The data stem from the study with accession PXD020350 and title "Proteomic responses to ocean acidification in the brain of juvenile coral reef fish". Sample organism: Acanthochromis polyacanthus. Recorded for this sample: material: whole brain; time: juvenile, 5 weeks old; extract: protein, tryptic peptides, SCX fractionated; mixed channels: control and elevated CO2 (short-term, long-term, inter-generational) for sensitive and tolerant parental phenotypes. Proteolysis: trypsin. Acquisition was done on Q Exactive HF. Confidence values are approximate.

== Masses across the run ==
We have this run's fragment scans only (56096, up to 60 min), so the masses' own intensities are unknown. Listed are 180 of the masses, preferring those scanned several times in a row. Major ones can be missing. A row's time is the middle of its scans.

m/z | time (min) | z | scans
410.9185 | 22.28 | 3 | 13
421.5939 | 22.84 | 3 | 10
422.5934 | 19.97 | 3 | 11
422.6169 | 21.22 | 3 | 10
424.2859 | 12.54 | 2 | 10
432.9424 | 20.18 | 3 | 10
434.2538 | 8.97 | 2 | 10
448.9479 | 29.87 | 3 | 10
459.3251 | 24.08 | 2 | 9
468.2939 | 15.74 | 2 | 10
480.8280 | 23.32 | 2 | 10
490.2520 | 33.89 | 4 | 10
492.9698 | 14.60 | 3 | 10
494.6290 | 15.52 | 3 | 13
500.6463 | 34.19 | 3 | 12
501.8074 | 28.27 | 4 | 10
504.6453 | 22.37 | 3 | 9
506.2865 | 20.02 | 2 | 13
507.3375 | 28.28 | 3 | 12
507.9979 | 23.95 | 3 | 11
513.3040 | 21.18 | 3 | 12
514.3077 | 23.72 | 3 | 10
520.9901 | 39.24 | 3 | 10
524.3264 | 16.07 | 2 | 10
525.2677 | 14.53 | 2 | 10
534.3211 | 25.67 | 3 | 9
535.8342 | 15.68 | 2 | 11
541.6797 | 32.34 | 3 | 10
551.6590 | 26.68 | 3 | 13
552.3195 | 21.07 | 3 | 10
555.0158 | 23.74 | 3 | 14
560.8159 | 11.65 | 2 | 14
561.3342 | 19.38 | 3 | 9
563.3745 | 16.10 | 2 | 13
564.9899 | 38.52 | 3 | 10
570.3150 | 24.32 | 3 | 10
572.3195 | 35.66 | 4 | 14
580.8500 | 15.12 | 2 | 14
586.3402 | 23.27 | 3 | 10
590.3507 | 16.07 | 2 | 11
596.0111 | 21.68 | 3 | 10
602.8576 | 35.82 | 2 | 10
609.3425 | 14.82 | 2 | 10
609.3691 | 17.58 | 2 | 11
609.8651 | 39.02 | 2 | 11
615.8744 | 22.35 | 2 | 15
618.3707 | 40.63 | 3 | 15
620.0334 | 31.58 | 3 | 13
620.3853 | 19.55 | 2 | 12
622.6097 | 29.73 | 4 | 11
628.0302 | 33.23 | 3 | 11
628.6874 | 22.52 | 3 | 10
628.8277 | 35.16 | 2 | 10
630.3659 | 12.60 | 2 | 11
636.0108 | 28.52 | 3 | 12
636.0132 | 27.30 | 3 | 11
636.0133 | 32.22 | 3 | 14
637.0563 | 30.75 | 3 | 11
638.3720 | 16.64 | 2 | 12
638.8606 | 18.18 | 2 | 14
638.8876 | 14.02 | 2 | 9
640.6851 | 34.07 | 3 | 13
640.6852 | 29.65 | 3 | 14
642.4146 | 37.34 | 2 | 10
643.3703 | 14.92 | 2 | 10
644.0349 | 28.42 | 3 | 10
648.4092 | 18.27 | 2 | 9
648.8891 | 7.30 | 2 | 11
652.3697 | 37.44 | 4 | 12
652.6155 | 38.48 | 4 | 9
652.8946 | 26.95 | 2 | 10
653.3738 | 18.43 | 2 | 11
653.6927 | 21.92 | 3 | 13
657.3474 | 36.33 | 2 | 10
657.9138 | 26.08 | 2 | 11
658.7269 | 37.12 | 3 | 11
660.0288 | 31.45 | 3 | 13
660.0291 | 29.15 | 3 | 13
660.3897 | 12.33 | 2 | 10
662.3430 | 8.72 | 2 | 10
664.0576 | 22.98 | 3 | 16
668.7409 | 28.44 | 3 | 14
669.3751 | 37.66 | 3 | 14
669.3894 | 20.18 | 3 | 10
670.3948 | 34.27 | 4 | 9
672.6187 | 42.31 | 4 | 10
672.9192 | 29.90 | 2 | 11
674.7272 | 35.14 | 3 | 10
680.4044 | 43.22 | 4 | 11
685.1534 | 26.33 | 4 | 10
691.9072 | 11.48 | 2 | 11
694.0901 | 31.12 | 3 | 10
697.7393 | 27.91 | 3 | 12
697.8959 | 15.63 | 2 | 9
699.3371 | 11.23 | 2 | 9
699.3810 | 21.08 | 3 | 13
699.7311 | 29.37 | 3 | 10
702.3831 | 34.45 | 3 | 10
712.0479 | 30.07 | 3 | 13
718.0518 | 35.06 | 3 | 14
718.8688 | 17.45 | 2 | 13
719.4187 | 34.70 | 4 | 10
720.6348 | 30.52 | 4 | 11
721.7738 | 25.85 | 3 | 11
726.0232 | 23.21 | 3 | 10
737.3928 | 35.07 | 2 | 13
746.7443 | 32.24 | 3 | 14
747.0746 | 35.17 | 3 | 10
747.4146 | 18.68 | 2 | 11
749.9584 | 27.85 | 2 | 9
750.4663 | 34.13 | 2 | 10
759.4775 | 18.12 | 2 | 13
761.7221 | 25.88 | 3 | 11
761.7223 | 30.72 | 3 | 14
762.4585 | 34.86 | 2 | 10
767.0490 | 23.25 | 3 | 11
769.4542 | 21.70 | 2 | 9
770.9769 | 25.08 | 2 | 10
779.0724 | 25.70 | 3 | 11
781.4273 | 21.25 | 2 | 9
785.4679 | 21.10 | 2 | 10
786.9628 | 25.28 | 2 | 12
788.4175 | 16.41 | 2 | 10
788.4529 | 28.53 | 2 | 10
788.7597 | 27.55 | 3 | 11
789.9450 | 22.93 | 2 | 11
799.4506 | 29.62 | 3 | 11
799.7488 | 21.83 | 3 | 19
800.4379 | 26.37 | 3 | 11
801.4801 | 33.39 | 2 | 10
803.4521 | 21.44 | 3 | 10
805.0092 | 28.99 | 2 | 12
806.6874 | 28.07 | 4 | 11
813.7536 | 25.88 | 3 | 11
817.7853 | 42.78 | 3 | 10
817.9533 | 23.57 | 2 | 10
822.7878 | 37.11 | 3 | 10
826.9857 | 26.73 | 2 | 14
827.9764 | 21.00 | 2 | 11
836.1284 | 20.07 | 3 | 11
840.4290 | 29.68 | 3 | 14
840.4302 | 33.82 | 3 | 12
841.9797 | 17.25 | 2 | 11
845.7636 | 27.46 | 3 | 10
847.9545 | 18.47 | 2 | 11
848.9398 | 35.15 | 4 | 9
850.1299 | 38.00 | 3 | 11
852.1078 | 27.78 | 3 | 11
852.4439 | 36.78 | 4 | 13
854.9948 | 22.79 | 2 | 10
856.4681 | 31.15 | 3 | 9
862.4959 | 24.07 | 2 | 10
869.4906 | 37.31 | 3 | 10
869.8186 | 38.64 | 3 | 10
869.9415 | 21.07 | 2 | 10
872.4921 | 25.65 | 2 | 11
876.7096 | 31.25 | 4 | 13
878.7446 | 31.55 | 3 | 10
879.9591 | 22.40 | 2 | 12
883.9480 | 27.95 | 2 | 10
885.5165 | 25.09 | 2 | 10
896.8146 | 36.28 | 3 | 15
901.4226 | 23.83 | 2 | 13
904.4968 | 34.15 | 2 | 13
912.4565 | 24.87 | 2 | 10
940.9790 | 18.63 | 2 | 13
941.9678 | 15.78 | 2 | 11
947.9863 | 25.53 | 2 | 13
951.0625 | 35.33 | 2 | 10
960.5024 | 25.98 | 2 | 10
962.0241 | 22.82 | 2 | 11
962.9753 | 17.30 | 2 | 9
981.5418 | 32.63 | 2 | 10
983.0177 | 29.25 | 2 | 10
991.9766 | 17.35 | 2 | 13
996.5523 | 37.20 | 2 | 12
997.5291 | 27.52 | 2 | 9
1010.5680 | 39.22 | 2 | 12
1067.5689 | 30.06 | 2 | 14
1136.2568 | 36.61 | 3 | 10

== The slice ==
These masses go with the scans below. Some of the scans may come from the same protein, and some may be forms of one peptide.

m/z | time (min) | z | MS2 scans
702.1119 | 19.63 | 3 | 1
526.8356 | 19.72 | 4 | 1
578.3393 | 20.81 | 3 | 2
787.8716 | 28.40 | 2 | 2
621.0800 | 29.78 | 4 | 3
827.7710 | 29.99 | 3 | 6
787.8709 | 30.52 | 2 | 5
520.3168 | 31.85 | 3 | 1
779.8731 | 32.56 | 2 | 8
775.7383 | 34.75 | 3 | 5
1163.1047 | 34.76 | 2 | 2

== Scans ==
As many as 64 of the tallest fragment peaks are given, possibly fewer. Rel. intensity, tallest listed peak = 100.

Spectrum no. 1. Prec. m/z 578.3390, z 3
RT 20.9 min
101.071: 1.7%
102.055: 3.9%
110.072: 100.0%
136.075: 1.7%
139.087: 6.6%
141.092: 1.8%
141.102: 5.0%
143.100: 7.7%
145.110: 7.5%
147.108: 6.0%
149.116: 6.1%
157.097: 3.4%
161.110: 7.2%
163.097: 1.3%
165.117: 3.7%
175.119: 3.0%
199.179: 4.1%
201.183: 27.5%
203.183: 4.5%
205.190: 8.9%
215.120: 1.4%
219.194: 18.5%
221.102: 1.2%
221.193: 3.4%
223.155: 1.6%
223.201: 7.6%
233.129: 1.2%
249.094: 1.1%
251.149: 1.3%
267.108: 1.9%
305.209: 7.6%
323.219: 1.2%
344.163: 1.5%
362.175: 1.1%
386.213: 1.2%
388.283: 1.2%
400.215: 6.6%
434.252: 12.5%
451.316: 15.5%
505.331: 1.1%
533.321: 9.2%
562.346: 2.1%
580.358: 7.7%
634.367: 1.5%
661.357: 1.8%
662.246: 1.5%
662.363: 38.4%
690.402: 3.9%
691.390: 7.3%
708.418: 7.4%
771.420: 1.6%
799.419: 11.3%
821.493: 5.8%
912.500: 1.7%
Best hit: [iTRAQ8plex]-EVEHLIQEK[iTRAQ8plex]
Probability: 0.99
Not ruled out: none close
Source protein: Creatine kinase U-type, mitochondrial (A0A3Q1FIJ3)
Fragment matches:
451.316,y1+
580.358,y2+
708.418,y3+
821.493,y4+
434.252,b1+
533.321,b2+
662.363,b3+
799.419,b4+
400.215,b4++
912.500,b5+
562.346,y2-H2O+
690.402,y3-H2O+
691.390,y3-NH3+
505.331,a2+
634.367,a3+
223.155,int. HL-CO
251.149,int. HL
267.108,int. EH
101.071,imm Q
102.055,imm E
110.072,imm H
305.209,intact tag

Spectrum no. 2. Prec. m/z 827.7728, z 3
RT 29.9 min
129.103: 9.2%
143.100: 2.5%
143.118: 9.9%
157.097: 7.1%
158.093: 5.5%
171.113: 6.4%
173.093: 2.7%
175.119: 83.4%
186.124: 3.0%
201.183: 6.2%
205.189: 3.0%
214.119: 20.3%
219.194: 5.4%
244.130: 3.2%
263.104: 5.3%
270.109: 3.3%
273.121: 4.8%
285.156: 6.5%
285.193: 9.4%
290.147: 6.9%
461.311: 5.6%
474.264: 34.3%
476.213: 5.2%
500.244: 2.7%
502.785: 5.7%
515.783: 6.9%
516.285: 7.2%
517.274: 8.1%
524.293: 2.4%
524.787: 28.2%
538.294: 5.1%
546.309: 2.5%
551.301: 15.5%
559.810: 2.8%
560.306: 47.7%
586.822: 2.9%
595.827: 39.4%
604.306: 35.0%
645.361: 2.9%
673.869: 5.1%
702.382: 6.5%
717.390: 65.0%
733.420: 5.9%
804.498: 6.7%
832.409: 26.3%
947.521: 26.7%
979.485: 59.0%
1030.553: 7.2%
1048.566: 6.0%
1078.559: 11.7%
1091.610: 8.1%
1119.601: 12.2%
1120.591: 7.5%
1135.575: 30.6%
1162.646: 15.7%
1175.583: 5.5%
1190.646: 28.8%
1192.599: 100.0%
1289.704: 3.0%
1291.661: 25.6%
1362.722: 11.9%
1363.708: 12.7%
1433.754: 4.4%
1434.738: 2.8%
Best hit: [iTRAQ8plex]-RGTGGVDTAAVGGVFDISNLDR
Probability: 0.99
Not ruled out: none close
Source protein: Creatine kinase U-type, mitochondrial (A0A3Q1FIJ3)
Fragment matches:
175.119,y1+
290.147,y2+
517.274,y4+
604.306,y5+
717.390,y6+
832.409,y7+
979.485,y8+
1078.559,y9+
1135.575,y10+
1192.599,y11+
1291.661,y12+
1433.754,y14+
461.311,b1+
733.420,b5+
947.521,b7+
474.264,b7++
1048.566,b8+
524.787,b8++
1119.601,b9+
560.306,b9++
1190.646,b10+
595.827,b10++
1289.704,b11+
645.361,b11++
673.869,b12++
702.382,b13++
158.093,y1-NH3+
273.121,y2-NH3+
500.244,y4-NH3+
1175.583,y11-NH3+
1030.553,b8-H2O+
515.783,b8-H2O++
551.301,b9-H2O++
586.822,b10-H2O++
1091.610,a9+
1162.646,a10+
129.103,int. GV-CO
143.118,int. AV-CO
157.097,int. GV
171.113,int. AV
173.093,int. TA
214.119,int. GGV
244.130,int. TAA
263.104,int. FD
285.156,int. AVGG
516.285,b8-H2O++ M+1

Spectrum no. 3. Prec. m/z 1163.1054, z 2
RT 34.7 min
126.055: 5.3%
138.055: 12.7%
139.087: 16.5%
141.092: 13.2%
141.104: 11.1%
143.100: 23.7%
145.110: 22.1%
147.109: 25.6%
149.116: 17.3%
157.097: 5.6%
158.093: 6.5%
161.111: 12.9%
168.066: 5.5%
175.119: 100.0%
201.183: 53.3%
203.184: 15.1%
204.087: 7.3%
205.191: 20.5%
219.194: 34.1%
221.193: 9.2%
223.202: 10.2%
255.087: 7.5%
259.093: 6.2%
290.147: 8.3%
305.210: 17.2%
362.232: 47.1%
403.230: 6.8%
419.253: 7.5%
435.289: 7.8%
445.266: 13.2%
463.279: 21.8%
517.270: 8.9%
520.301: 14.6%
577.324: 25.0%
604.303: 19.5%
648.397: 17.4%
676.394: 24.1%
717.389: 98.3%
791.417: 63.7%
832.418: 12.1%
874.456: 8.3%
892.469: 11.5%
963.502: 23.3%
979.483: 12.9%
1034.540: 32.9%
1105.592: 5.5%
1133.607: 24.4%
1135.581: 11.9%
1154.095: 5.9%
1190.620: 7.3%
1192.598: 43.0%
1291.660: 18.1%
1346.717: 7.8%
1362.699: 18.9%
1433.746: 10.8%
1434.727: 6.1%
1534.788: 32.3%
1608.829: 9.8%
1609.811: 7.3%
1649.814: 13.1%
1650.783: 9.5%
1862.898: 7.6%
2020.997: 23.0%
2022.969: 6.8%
Compared with scan 2, this peptide measures about 156.10 Da lighter. Recurring here: scan 2's y5+, y6+, y7+, y8+, y10+, y11+, y12+ and y14+. Moved by the same mass: scan 2's b5+ to 577.324 (b4+ here), b7+ to 791.417 (b6+ here), b8+ to 892.469 (b7+ here), b9+ to 963.502 (b8+ here), b10+ to 1034.540 (b9+ here).
Best hit: [iTRAQ8plex]-GTGGVDTAAVGGVFDISNLDR
Probability: 0.99
Not ruled out: none close
Source protein: Creatine kinase U-type, mitochondrial (A0A3Q1FIJ3)
Fragment matches:
175.119,y1+
290.147,y2+
403.230,y3+
517.270,y4+
604.303,y5+
717.389,y6+
832.418,y7+
979.483,y8+
1135.581,y10+
1192.598,y11+
1291.660,y12+
1362.699,y13+
1433.746,y14+
1534.788,y15+
1649.814,y16+
1862.898,y19+
362.232,b1+
463.279,b2+
520.301,b3+
577.324,b4+
676.394,b5+
791.417,b6+
892.469,b7+
963.502,b8+
1034.540,b9+
1133.607,b10+
1190.620,b11+
1346.717,b13+
1608.829,b15+
158.093,y1-NH3+
445.266,b2-H2O+
874.456,b7-H2O+
435.289,a2+
648.397,a5+
1154.095,p-H2O++
157.097,int. GV
305.210,intact tag

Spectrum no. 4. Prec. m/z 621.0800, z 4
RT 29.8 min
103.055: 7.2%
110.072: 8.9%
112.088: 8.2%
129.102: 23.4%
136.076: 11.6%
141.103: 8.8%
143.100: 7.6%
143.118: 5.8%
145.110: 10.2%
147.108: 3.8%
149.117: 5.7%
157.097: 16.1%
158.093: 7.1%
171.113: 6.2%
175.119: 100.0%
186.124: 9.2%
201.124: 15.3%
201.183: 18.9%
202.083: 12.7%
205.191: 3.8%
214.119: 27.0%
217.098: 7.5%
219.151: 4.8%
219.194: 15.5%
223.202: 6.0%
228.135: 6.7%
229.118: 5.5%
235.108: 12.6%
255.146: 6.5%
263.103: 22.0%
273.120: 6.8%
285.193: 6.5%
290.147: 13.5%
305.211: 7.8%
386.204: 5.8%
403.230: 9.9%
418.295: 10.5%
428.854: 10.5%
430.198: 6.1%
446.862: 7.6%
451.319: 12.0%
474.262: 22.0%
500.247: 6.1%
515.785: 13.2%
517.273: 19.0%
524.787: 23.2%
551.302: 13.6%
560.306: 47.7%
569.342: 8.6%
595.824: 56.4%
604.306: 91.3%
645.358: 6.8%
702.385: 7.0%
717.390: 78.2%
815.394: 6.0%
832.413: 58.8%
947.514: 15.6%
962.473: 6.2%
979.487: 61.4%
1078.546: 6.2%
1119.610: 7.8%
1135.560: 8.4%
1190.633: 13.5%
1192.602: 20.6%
Same neutral mass as scan 2, in a different charge state and at about the same time. Recurring here: that scan's y4+, y5+, y6+, y7+, y8+, y9+, y10+ and y11+.
Best hit: [iTRAQ8plex]-RGTGGVDTAAVGGVFDISNLDR
Probability: 0.99
Not ruled out: none close
Source protein: Creatine kinase U-type, mitochondrial (A0A3Q1FIJ3)
Fragment matches:
175.119,y1+
290.147,y2+
403.230,y3+
517.273,y4+
604.306,y5+
717.390,y6+
832.413,y7+
979.487,y8+
1078.546,y9+
1135.560,y10+
1192.602,y11+
947.514,b7+
474.262,b7++
524.787,b8++
1119.610,b9+
560.306,b9++
1190.633,b10+
595.824,b10++
645.358,b11++
702.385,b13++
158.093,y1-NH3+
273.120,y2-NH3+
386.204,y3-NH3+
500.247,y4-NH3+
815.394,y7-NH3+
962.473,y8-NH3+
515.785,b8-H2O++
551.302,b9-H2O++
129.102,int. GV-CO
143.118,int. AV-CO
157.097,int. GV
171.113,int. AV
201.124,int. IS
202.083,int. SN
214.119,int. GGV
228.135,int. NL
229.118,int. DI
235.108,int. FD-CO
263.103,int. FD
112.088,imm R-NH3
305.211,intact tag

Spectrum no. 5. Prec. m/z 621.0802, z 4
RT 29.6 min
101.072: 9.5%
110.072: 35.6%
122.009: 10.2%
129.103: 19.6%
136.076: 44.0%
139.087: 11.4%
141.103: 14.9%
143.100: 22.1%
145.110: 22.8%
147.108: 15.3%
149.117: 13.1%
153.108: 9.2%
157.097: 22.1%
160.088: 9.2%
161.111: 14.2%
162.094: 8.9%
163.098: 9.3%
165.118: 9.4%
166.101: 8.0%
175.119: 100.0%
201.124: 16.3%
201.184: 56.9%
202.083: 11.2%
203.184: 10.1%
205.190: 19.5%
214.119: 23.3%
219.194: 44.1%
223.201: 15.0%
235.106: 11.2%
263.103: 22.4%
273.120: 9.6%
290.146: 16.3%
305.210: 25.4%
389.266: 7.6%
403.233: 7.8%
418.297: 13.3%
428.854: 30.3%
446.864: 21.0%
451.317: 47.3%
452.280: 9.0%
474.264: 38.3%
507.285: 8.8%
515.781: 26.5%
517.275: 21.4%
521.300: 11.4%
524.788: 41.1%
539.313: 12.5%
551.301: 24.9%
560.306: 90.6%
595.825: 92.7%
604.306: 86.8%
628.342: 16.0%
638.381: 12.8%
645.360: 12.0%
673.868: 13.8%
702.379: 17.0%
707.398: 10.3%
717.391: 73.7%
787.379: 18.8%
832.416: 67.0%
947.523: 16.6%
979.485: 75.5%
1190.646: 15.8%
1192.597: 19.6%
Same precursor as scan 4 and at about the same time. The peaks in common include scan 4's y2+, y3+, y4+, y5+, y6+, y7+, y8+ and y11+.
Best hit: [iTRAQ8plex]-RGTGGVDTAAVGGVFDISNLDR
Probability: 0.99
Not ruled out: none close
Source protein: Creatine kinase U-type, mitochondrial (A0A3Q1FIJ3)
Fragment matches:
175.119,y1+
290.146,y2+
403.233,y3+
517.275,y4+
604.306,y5+
717.391,y6+
832.416,y7+
979.485,y8+
1192.597,y11+
947.523,b7+
474.264,b7++
524.788,b8++
560.306,b9++
1190.646,b10+
595.825,b10++
645.360,b11++
673.868,b12++
702.379,b13++
273.120,y2-NH3+
515.781,b8-H2O++
551.301,b9-H2O++
129.103,int. GV-CO
157.097,int. GV
201.124,int. IS
202.083,int. SN
214.119,int. GGV
235.106,int. FD-CO
263.103,int. FD
305.210,intact tag

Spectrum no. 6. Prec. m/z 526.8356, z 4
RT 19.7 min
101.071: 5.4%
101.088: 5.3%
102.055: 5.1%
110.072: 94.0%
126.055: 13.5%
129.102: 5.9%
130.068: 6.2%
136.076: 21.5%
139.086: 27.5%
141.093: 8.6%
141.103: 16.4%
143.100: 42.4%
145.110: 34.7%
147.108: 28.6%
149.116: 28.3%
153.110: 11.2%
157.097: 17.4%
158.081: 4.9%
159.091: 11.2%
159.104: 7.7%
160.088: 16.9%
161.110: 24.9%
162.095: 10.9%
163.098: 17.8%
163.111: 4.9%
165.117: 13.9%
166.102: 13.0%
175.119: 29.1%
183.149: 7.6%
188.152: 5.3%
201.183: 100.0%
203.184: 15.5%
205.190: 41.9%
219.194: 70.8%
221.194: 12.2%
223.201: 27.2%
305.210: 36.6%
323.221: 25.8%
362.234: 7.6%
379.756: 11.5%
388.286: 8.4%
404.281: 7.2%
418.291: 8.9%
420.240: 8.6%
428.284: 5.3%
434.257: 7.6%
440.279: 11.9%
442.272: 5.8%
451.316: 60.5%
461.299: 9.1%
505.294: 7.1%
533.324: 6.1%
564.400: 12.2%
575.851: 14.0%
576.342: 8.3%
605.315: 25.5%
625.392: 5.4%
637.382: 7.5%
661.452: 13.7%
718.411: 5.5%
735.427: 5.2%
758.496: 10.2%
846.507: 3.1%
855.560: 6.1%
Best hit: [iTRAQ8plex]-GQDIK[iTRAQ8plex]VPPPLK[iTRAQ8plex]
Probability: 0.99
Not ruled out: none close
Source protein: Creatine kinase U-type, mitochondrial (A0A3Q1FIJ3)
Fragment matches:
451.316,y1+
564.400,y2+
661.452,y3+
758.496,y4+
379.756,y4++
855.560,y5+
428.284,y5++
362.234,b1+
605.315,b3+
718.411,b4+
575.851,b5++
625.392,b6++
101.071,imm Q
305.210,intact tag

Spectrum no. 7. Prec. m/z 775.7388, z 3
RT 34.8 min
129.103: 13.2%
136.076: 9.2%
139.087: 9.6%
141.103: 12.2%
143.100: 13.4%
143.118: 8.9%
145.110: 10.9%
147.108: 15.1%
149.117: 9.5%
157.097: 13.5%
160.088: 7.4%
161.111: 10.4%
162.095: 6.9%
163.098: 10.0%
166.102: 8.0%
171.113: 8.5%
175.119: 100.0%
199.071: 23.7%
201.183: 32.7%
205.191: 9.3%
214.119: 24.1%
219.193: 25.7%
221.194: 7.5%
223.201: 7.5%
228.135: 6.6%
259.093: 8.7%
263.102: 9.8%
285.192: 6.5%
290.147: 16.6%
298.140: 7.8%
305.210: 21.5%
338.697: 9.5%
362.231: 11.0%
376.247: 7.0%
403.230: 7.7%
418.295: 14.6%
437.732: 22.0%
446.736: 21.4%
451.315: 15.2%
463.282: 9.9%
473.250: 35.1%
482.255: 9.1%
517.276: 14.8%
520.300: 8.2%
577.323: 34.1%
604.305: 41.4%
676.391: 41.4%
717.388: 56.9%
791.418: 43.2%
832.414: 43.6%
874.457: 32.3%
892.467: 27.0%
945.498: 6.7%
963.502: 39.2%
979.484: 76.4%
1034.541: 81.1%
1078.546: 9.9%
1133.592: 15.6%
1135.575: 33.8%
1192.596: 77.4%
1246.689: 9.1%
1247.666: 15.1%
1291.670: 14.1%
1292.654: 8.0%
The same neutral mass as scan 3, at another charge and at about the same time. Shared peaks include that scan's y4+, y5+, y6+, y7+, y8+, y10+, y11+ and y12+.
Best hit: [iTRAQ8plex]-GTGGVDTAAVGGVFDISNLDR
Probability: 0.99
Not ruled out: none close
Source protein: Creatine kinase U-type, mitochondrial (A0A3Q1FIJ3)
Fragment matches:
175.119,y1+
290.147,y2+
403.230,y3+
517.276,y4+
604.305,y5+
717.388,y6+
832.414,y7+
979.484,y8+
1078.546,y9+
1135.575,y10+
1192.596,y11+
1291.670,y12+
362.231,b1+
463.282,b2+
520.300,b3+
577.323,b4+
676.391,b5+
791.418,b6+
892.467,b7+
963.502,b8+
1034.541,b9+
1247.666,b12+
874.457,b7-H2O+
945.498,b8-H2O+
129.103,int. GV-CO
143.118,int. AV-CO
157.097,int. GV
171.113,int. AV
214.119,int. GGV
228.135,int. NL
263.102,int. FD
305.210,intact tag

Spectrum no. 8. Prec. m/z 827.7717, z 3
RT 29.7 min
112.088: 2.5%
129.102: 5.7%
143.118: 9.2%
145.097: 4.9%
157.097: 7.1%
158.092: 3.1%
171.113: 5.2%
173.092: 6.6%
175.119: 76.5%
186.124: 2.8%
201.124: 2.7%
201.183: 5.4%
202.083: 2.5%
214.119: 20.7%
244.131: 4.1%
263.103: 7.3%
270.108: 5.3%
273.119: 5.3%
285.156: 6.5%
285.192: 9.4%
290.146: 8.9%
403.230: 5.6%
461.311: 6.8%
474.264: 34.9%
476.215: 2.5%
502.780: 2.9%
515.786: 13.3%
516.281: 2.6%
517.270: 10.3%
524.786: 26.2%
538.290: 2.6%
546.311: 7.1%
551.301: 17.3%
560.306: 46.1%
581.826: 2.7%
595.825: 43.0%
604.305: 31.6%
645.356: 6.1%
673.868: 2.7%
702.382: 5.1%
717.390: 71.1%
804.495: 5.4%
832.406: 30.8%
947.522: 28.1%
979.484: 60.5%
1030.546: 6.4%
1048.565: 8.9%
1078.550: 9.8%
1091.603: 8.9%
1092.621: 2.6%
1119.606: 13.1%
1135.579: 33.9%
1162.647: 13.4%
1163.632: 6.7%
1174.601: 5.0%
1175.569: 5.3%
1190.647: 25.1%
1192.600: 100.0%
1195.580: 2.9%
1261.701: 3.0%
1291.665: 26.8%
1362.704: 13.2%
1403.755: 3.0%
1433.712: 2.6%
Same neutral mass as scan 5, in a different charge state and at about the same time. Recurring here: scan 5's y2+, y3+, y4+, y5+, y6+, y7+, y8+ and y11+.
Best hit: [iTRAQ8plex]-RGTGGVDTAAVGGVFDISNLDR
Probability: 0.99
Not ruled out: none close
Source protein: Creatine kinase U-type, mitochondrial (A0A3Q1FIJ3)
Fragment matches:
175.119,y1+
290.146,y2+
403.230,y3+
517.270,y4+
604.305,y5+
717.390,y6+
832.406,y7+
979.484,y8+
1078.550,y9+
1135.579,y10+
1192.600,y11+
1291.665,y12+
1362.704,y13+
461.311,b1+
947.522,b7+
474.264,b7++
1048.565,b8+
524.786,b8++
1119.606,b9+
560.306,b9++
1190.647,b10+
595.825,b10++
645.356,b11++
673.868,b12++
1403.755,b13+
702.382,b13++
158.092,y1-NH3+
273.119,y2-NH3+
1175.569,y11-NH3+
1030.546,b8-H2O+
515.786,b8-H2O++
516.281,b8-NH3++
551.301,b9-H2O++
1162.647,a10+
129.102,int. GV-CO
143.118,int. AV-CO
145.097,int. TA-CO
157.097,int. GV
171.113,int. AV
173.092,int. TA
201.124,int. IS
202.083,int. SN
214.119,int. GGV
244.131,int. TAA
263.103,int. FD
285.156,int. AVGG
112.088,imm R-NH3

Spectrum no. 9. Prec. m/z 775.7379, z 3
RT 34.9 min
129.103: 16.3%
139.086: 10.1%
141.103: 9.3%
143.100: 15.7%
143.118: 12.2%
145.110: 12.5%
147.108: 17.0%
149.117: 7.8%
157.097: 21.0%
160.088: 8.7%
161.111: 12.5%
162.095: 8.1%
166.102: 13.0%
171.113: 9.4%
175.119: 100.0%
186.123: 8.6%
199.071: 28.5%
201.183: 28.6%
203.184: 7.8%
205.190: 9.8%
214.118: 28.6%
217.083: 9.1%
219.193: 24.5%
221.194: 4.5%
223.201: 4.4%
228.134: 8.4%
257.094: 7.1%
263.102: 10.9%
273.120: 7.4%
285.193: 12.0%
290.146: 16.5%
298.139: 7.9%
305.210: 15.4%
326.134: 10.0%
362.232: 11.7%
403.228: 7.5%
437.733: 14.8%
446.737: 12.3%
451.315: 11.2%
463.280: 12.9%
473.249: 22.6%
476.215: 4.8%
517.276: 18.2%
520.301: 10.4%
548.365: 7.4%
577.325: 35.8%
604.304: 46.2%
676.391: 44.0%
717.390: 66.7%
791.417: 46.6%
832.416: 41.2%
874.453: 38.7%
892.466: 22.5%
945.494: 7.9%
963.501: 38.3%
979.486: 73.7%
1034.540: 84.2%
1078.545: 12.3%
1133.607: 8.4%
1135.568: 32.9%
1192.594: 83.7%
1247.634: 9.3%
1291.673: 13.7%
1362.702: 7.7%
The same precursor as scan 7 and at about the same time. The peaks in common include scan 7's y5+, y6+, y7+, y8+, y9+, y10+, y11+ and y12+.
Best hit: [iTRAQ8plex]-GTGGVDTAAVGGVFDISNLDR
Probability: 0.99
Not ruled out: none close
Source protein: Creatine kinase U-type, mitochondrial (A0A3Q1FIJ3)
Fragment matches:
175.119,y1+
290.146,y2+
403.228,y3+
517.276,y4+
604.304,y5+
717.390,y6+
832.416,y7+
979.486,y8+
1078.545,y9+
1135.568,y10+
1192.594,y11+
1291.673,y12+
1362.702,y13+
362.232,b1+
463.280,b2+
520.301,b3+
577.325,b4+
676.391,b5+
791.417,b6+
892.466,b7+
963.501,b8+
1034.540,b9+
1133.607,b10+
1247.634,b12+
273.120,y2-NH3+
874.453,b7-H2O+
945.494,b8-H2O+
129.103,int. GV-CO
143.118,int. AV-CO
157.097,int. GV
171.113,int. AV
199.071,int. DT-H2O
214.118,int. GGV
217.083,int. DT
228.134,int. NL
263.102,int. FD
305.210,intact tag

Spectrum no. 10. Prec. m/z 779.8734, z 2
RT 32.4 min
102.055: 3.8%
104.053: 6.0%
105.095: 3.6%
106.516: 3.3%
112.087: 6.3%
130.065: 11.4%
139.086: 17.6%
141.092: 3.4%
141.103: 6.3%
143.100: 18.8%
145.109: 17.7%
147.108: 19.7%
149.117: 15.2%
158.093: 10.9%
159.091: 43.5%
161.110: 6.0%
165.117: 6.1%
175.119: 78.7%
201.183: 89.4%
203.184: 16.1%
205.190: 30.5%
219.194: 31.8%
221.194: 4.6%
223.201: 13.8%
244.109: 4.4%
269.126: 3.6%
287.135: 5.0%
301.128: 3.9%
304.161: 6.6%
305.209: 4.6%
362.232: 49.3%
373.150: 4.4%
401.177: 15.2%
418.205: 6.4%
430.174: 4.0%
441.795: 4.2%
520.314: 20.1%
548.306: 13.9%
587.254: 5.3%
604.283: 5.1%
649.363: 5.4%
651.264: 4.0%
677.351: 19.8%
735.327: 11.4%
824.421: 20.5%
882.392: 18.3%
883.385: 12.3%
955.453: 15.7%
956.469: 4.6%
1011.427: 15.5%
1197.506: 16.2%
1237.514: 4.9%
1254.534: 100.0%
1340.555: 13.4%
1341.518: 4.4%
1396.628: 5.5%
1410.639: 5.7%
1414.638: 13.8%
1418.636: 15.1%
Best hit: [iTRAQ8plex]-GWEFMWNER
Probability: 0.99
Not ruled out: none close
Source protein: Creatine kinase U-type, mitochondrial (A0A3Q1FIJ3)
Fragment matches:
175.119,y1+
304.161,y2+
418.205,y3+
604.283,y4+
735.327,y5+
882.392,y6+
1011.427,y7+
1197.506,y8+
362.232,b1+
548.306,b2+
677.351,b3+
824.421,b4+
955.453,b5+
158.093,y1-NH3+
287.135,y2-NH3+
401.177,y3-NH3+
587.254,y4-NH3+
520.314,a2+
649.363,a3+
301.128,int. WN
430.174,int. WNE
102.055,imm E
104.053,imm M
112.087,imm R-NH3
159.091,imm W
305.209,intact tag

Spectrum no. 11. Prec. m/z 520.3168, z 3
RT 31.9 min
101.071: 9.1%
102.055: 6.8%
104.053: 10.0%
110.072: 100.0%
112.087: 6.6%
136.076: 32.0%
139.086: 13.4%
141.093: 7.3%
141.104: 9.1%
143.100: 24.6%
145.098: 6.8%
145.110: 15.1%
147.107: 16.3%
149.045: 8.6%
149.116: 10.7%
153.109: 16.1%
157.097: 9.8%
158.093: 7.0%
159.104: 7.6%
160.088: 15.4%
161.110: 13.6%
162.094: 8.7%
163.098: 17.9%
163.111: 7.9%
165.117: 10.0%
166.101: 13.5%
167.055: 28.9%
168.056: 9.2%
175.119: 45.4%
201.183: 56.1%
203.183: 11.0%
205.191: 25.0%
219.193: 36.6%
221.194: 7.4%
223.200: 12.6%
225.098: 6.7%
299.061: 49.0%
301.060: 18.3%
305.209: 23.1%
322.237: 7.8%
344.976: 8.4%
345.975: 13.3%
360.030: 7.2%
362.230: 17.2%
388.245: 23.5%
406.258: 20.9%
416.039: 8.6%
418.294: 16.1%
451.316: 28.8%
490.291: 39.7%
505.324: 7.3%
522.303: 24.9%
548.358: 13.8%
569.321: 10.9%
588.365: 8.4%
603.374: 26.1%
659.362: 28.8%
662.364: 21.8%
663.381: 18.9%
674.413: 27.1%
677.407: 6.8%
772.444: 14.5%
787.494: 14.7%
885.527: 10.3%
Best hit: [iTRAQ8plex]-GQLALLHSLFR
Probability: 0.99
Not ruled out: none close
Source protein: Protein-lysine N-trimethyltransferase SMYD5 (A0A3Q1EAQ9)
Fragment matches:
175.119,y1+
522.303,y4+
659.362,y5+
772.444,y6+
885.527,y7+
362.230,b1+
490.291,b2+
603.374,b3+
674.413,b4+
787.494,b5+
158.093,y1-NH3+
101.071,imm Q
110.072,imm H
112.087,imm R-NH3
305.209,intact tag

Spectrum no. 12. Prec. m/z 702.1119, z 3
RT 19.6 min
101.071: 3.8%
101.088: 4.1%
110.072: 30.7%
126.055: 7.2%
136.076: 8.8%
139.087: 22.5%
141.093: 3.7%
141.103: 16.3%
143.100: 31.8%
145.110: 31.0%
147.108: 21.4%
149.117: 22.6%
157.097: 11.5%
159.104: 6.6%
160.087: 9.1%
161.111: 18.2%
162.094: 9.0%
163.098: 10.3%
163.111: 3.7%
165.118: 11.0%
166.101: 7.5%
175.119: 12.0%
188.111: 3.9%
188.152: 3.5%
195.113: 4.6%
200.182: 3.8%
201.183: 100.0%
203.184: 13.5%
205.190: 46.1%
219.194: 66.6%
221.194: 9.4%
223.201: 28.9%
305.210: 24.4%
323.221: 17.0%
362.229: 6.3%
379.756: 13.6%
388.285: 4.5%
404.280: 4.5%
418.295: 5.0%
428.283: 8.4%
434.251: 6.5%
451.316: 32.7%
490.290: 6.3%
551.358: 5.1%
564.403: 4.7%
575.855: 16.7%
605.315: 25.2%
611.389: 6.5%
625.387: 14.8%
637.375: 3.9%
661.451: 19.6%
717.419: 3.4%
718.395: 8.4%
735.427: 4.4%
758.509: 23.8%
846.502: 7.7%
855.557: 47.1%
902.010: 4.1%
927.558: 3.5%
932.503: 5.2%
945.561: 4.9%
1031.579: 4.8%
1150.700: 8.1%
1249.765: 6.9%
Same neutral mass as scan 6, at another charge and at about the same time. Shared peaks include scan 6's b6++, y1+, y2+, y3+, y4+, y4++, y5+ and y5++.
Best hit: [iTRAQ8plex]-GQDIK[iTRAQ8plex]VPPPLK[iTRAQ8plex]
Probability: 0.99
Not ruled out: none close
Source protein: Creatine kinase U-type, mitochondrial (A0A3Q1FIJ3)
Fragment matches:
451.316,y1+
564.403,y2+
661.451,y3+
758.509,y4+
379.756,y4++
855.557,y5+
428.283,y5++
362.229,b1+
490.290,b2+
605.315,b3+
718.395,b4+
1150.700,b5+
575.855,b5++
1249.765,b6+
625.387,b6++
101.071,imm Q
305.210,intact tag

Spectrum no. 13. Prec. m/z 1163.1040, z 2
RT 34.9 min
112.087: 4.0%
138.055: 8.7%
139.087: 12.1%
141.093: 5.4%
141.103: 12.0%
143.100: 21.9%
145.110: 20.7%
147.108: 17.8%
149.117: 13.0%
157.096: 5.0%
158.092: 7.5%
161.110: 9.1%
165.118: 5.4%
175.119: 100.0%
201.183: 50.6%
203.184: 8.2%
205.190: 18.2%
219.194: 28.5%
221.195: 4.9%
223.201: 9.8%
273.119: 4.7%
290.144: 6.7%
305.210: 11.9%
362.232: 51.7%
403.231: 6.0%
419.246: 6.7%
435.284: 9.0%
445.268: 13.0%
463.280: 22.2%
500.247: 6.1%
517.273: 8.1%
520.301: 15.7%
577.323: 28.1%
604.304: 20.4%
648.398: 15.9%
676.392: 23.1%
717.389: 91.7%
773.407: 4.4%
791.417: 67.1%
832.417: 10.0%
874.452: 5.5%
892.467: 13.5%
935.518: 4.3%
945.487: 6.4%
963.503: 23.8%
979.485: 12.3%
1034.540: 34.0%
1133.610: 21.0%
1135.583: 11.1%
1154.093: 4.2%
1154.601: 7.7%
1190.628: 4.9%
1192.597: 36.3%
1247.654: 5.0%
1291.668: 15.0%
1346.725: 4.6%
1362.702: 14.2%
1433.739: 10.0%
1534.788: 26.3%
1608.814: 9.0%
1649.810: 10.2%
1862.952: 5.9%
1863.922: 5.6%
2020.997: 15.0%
The same neutral mass as scan 7, in a different charge state and at about the same time. Shared peaks include that scan's y4+, y5+, y6+, y7+, y8+, y10+, y11+ and y12+.
Best hit: [iTRAQ8plex]-GTGGVDTAAVGGVFDISNLDR
Probability: 0.99
Not ruled out: none close
Source protein: Creatine kinase U-type, mitochondrial (A0A3Q1FIJ3)
Fragment matches:
175.119,y1+
290.144,y2+
403.231,y3+
517.273,y4+
604.304,y5+
717.389,y6+
832.417,y7+
979.485,y8+
1135.583,y10+
1192.597,y11+
1291.668,y12+
1362.702,y13+
1433.739,y14+
1534.788,y15+
1649.810,y16+
362.232,b1+
463.280,b2+
520.301,b3+
577.323,b4+
676.392,b5+
791.417,b6+
892.467,b7+
963.503,b8+
1034.540,b9+
1133.610,b10+
1190.628,b11+
1247.654,b12+
1346.725,b13+
1608.814,b15+
158.092,y1-NH3+
273.119,y2-NH3+
500.247,y4-NH3+
445.268,b2-H2O+
773.407,b6-H2O+
874.452,b7-H2O+
945.487,b8-H2O+
435.284,a2+
648.398,a5+
1154.093,p-H2O++
1154.601,p-NH3++
157.096,int. GV
112.087,imm R-NH3
305.210,intact tag

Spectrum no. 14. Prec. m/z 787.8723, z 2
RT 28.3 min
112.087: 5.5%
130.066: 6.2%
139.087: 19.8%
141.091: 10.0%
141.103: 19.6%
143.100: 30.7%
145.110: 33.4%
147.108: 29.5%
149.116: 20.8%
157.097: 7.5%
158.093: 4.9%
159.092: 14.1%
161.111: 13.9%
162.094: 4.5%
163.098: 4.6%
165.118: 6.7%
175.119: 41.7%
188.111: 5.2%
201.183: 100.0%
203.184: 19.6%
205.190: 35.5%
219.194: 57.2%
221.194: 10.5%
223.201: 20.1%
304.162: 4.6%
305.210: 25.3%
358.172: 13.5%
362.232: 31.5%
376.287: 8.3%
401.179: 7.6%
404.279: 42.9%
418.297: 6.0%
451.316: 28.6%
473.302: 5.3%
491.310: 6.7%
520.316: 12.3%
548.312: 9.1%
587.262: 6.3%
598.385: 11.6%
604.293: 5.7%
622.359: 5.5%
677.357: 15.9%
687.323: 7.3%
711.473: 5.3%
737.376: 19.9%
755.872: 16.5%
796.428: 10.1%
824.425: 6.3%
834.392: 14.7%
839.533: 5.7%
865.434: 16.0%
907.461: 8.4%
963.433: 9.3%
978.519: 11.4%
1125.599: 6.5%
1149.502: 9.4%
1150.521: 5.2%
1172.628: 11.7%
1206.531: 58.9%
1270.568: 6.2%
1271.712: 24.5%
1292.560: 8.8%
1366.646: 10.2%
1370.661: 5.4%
Compared with scan 10, this peptide measures about 16.00 Da heavier. Shared peaks include that scan's b1+, b2+, b3+, b4+, y1+ and y2+.
Best hit: [iTRAQ8plex]-GWEFM[Oxidation]WNER
Probability: 0.99
Not ruled out: none close
Source protein: Creatine kinase U-type, mitochondrial (A0A3Q1FIJ3)
Fragment matches:
175.119,y1+
304.162,y2+
362.232,b1+
548.312,b2+
677.357,b3+
824.425,b4+
158.093,y1-NH3+
401.179,y3-NH3+
587.262,y4-NH3+
687.323,y5-CH4SO+
834.392,y6-CH4SO+
963.433,y7-CH4SO+
907.461,b5-CH4SO+
520.316,a2+
796.428,a4+
755.872,p-CH4SO++
112.087,imm R-NH3
159.092,imm W
Looks chimeric with: [iTRAQ8plex]-VSMDQLFK[iTRAQ8plex] (2+, m/z 788.45): y1+ 451.316, b2+ 491.310, y2+ 598.385, y3+ 711.473, y4+ 839.533, b5+ 865.434, b6+ 978.519, b7+ 1125.599, y7+ 1172.628

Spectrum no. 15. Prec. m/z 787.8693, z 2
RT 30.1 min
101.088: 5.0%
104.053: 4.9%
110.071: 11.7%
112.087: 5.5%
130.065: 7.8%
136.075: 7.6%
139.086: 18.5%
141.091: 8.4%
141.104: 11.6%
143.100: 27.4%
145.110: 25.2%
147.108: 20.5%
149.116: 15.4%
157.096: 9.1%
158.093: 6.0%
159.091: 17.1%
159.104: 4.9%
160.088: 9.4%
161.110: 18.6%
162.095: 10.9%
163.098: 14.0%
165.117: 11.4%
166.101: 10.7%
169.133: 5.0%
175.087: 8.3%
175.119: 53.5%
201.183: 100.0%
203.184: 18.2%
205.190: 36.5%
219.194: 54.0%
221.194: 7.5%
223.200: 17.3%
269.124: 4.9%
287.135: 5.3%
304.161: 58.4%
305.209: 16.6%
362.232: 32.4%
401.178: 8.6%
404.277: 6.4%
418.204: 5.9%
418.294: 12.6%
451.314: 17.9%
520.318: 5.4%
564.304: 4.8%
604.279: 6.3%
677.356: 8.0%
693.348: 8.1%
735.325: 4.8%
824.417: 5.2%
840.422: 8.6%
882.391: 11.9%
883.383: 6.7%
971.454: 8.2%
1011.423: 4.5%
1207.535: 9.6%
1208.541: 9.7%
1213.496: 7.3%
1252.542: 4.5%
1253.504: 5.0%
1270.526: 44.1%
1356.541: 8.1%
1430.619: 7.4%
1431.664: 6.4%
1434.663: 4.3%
The same precursor as scan 14, but 2 min later. A modification may sit on another residue here, which would move the fragments between the two sites. Shared peaks include that scan's b1+, y1+ and y2+.
Best hit: [iTRAQ8plex]-GW[Oxidation]EFMWNER
Probability: 0.95
Not ruled out: none close
Source protein: Creatine kinase U-type, mitochondrial (A0A3Q1FIJ3)
Fragment matches:
175.119,y1+
304.161,y2+
418.204,y3+
604.279,y4+
735.325,y5+
882.391,y6+
1011.423,y7+
1213.496,y8+
362.232,b1+
564.304,b2+
693.348,b3+
840.422,b4+
971.454,b5+
158.093,y1-NH3+
287.135,y2-NH3+
401.178,y3-NH3+
104.053,imm M
112.087,imm R-NH3
159.091,imm W
305.209,intact tag

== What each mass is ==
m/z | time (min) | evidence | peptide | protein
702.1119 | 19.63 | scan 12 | [iTRAQ8plex]-GQDIK[iTRAQ8plex]VPPPLK[iTRAQ8plex] | Creatine kinase U-type, mitochondrial (A0A3Q1FIJ3)
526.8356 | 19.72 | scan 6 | [iTRAQ8plex]-GQDIK[iTRAQ8plex]VPPPLK[iTRAQ8plex] | Creatine kinase U-type, mitochondrial (A0A3Q1FIJ3)
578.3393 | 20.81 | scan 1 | [iTRAQ8plex]-EVEHLIQEK[iTRAQ8plex] | Creatine kinase U-type, mitochondrial (A0A3Q1FIJ3)
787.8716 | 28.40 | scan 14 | [iTRAQ8plex]-GWEFM[Oxidation]WNER | Creatine kinase U-type, mitochondrial (A0A3Q1FIJ3)
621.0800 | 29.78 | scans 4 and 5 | [iTRAQ8plex]-RGTGGVDTAAVGGVFDISNLDR | Creatine kinase U-type, mitochondrial (A0A3Q1FIJ3)
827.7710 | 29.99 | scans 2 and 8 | [iTRAQ8plex]-RGTGGVDTAAVGGVFDISNLDR | Creatine kinase U-type, mitochondrial (A0A3Q1FIJ3)
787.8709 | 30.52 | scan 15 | [iTRAQ8plex]-GW[Oxidation]EFMWNER | Creatine kinase U-type, mitochondrial (A0A3Q1FIJ3)
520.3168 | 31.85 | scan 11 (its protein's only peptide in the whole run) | [iTRAQ8plex]-GQLALLHSLFR | Protein-lysine N-trimethyltransferase SMYD5 (A0A3Q1EAQ9) (rests on one peptide)
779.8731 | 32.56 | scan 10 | [iTRAQ8plex]-GWEFMWNER | Creatine kinase U-type, mitochondrial (A0A3Q1FIJ3)
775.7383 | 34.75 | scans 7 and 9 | [iTRAQ8plex]-GTGGVDTAAVGGVFDISNLDR | Creatine kinase U-type, mitochondrial (A0A3Q1FIJ3)
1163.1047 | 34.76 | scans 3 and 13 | [iTRAQ8plex]-GTGGVDTAAVGGVFDISNLDR | Creatine kinase U-type, mitochondrial (A0A3Q1FIJ3)

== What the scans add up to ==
- Scans 1, 2, 3, 4, 5, 6, 7, 8, 9, 10, 12, 13, 14 and 15: 5 peptides of Creatine kinase U-type, mitochondrial (A0A3Q1FIJ3). These scans cover residues 291-308, 352-373 and 402-412 of its 415 residues.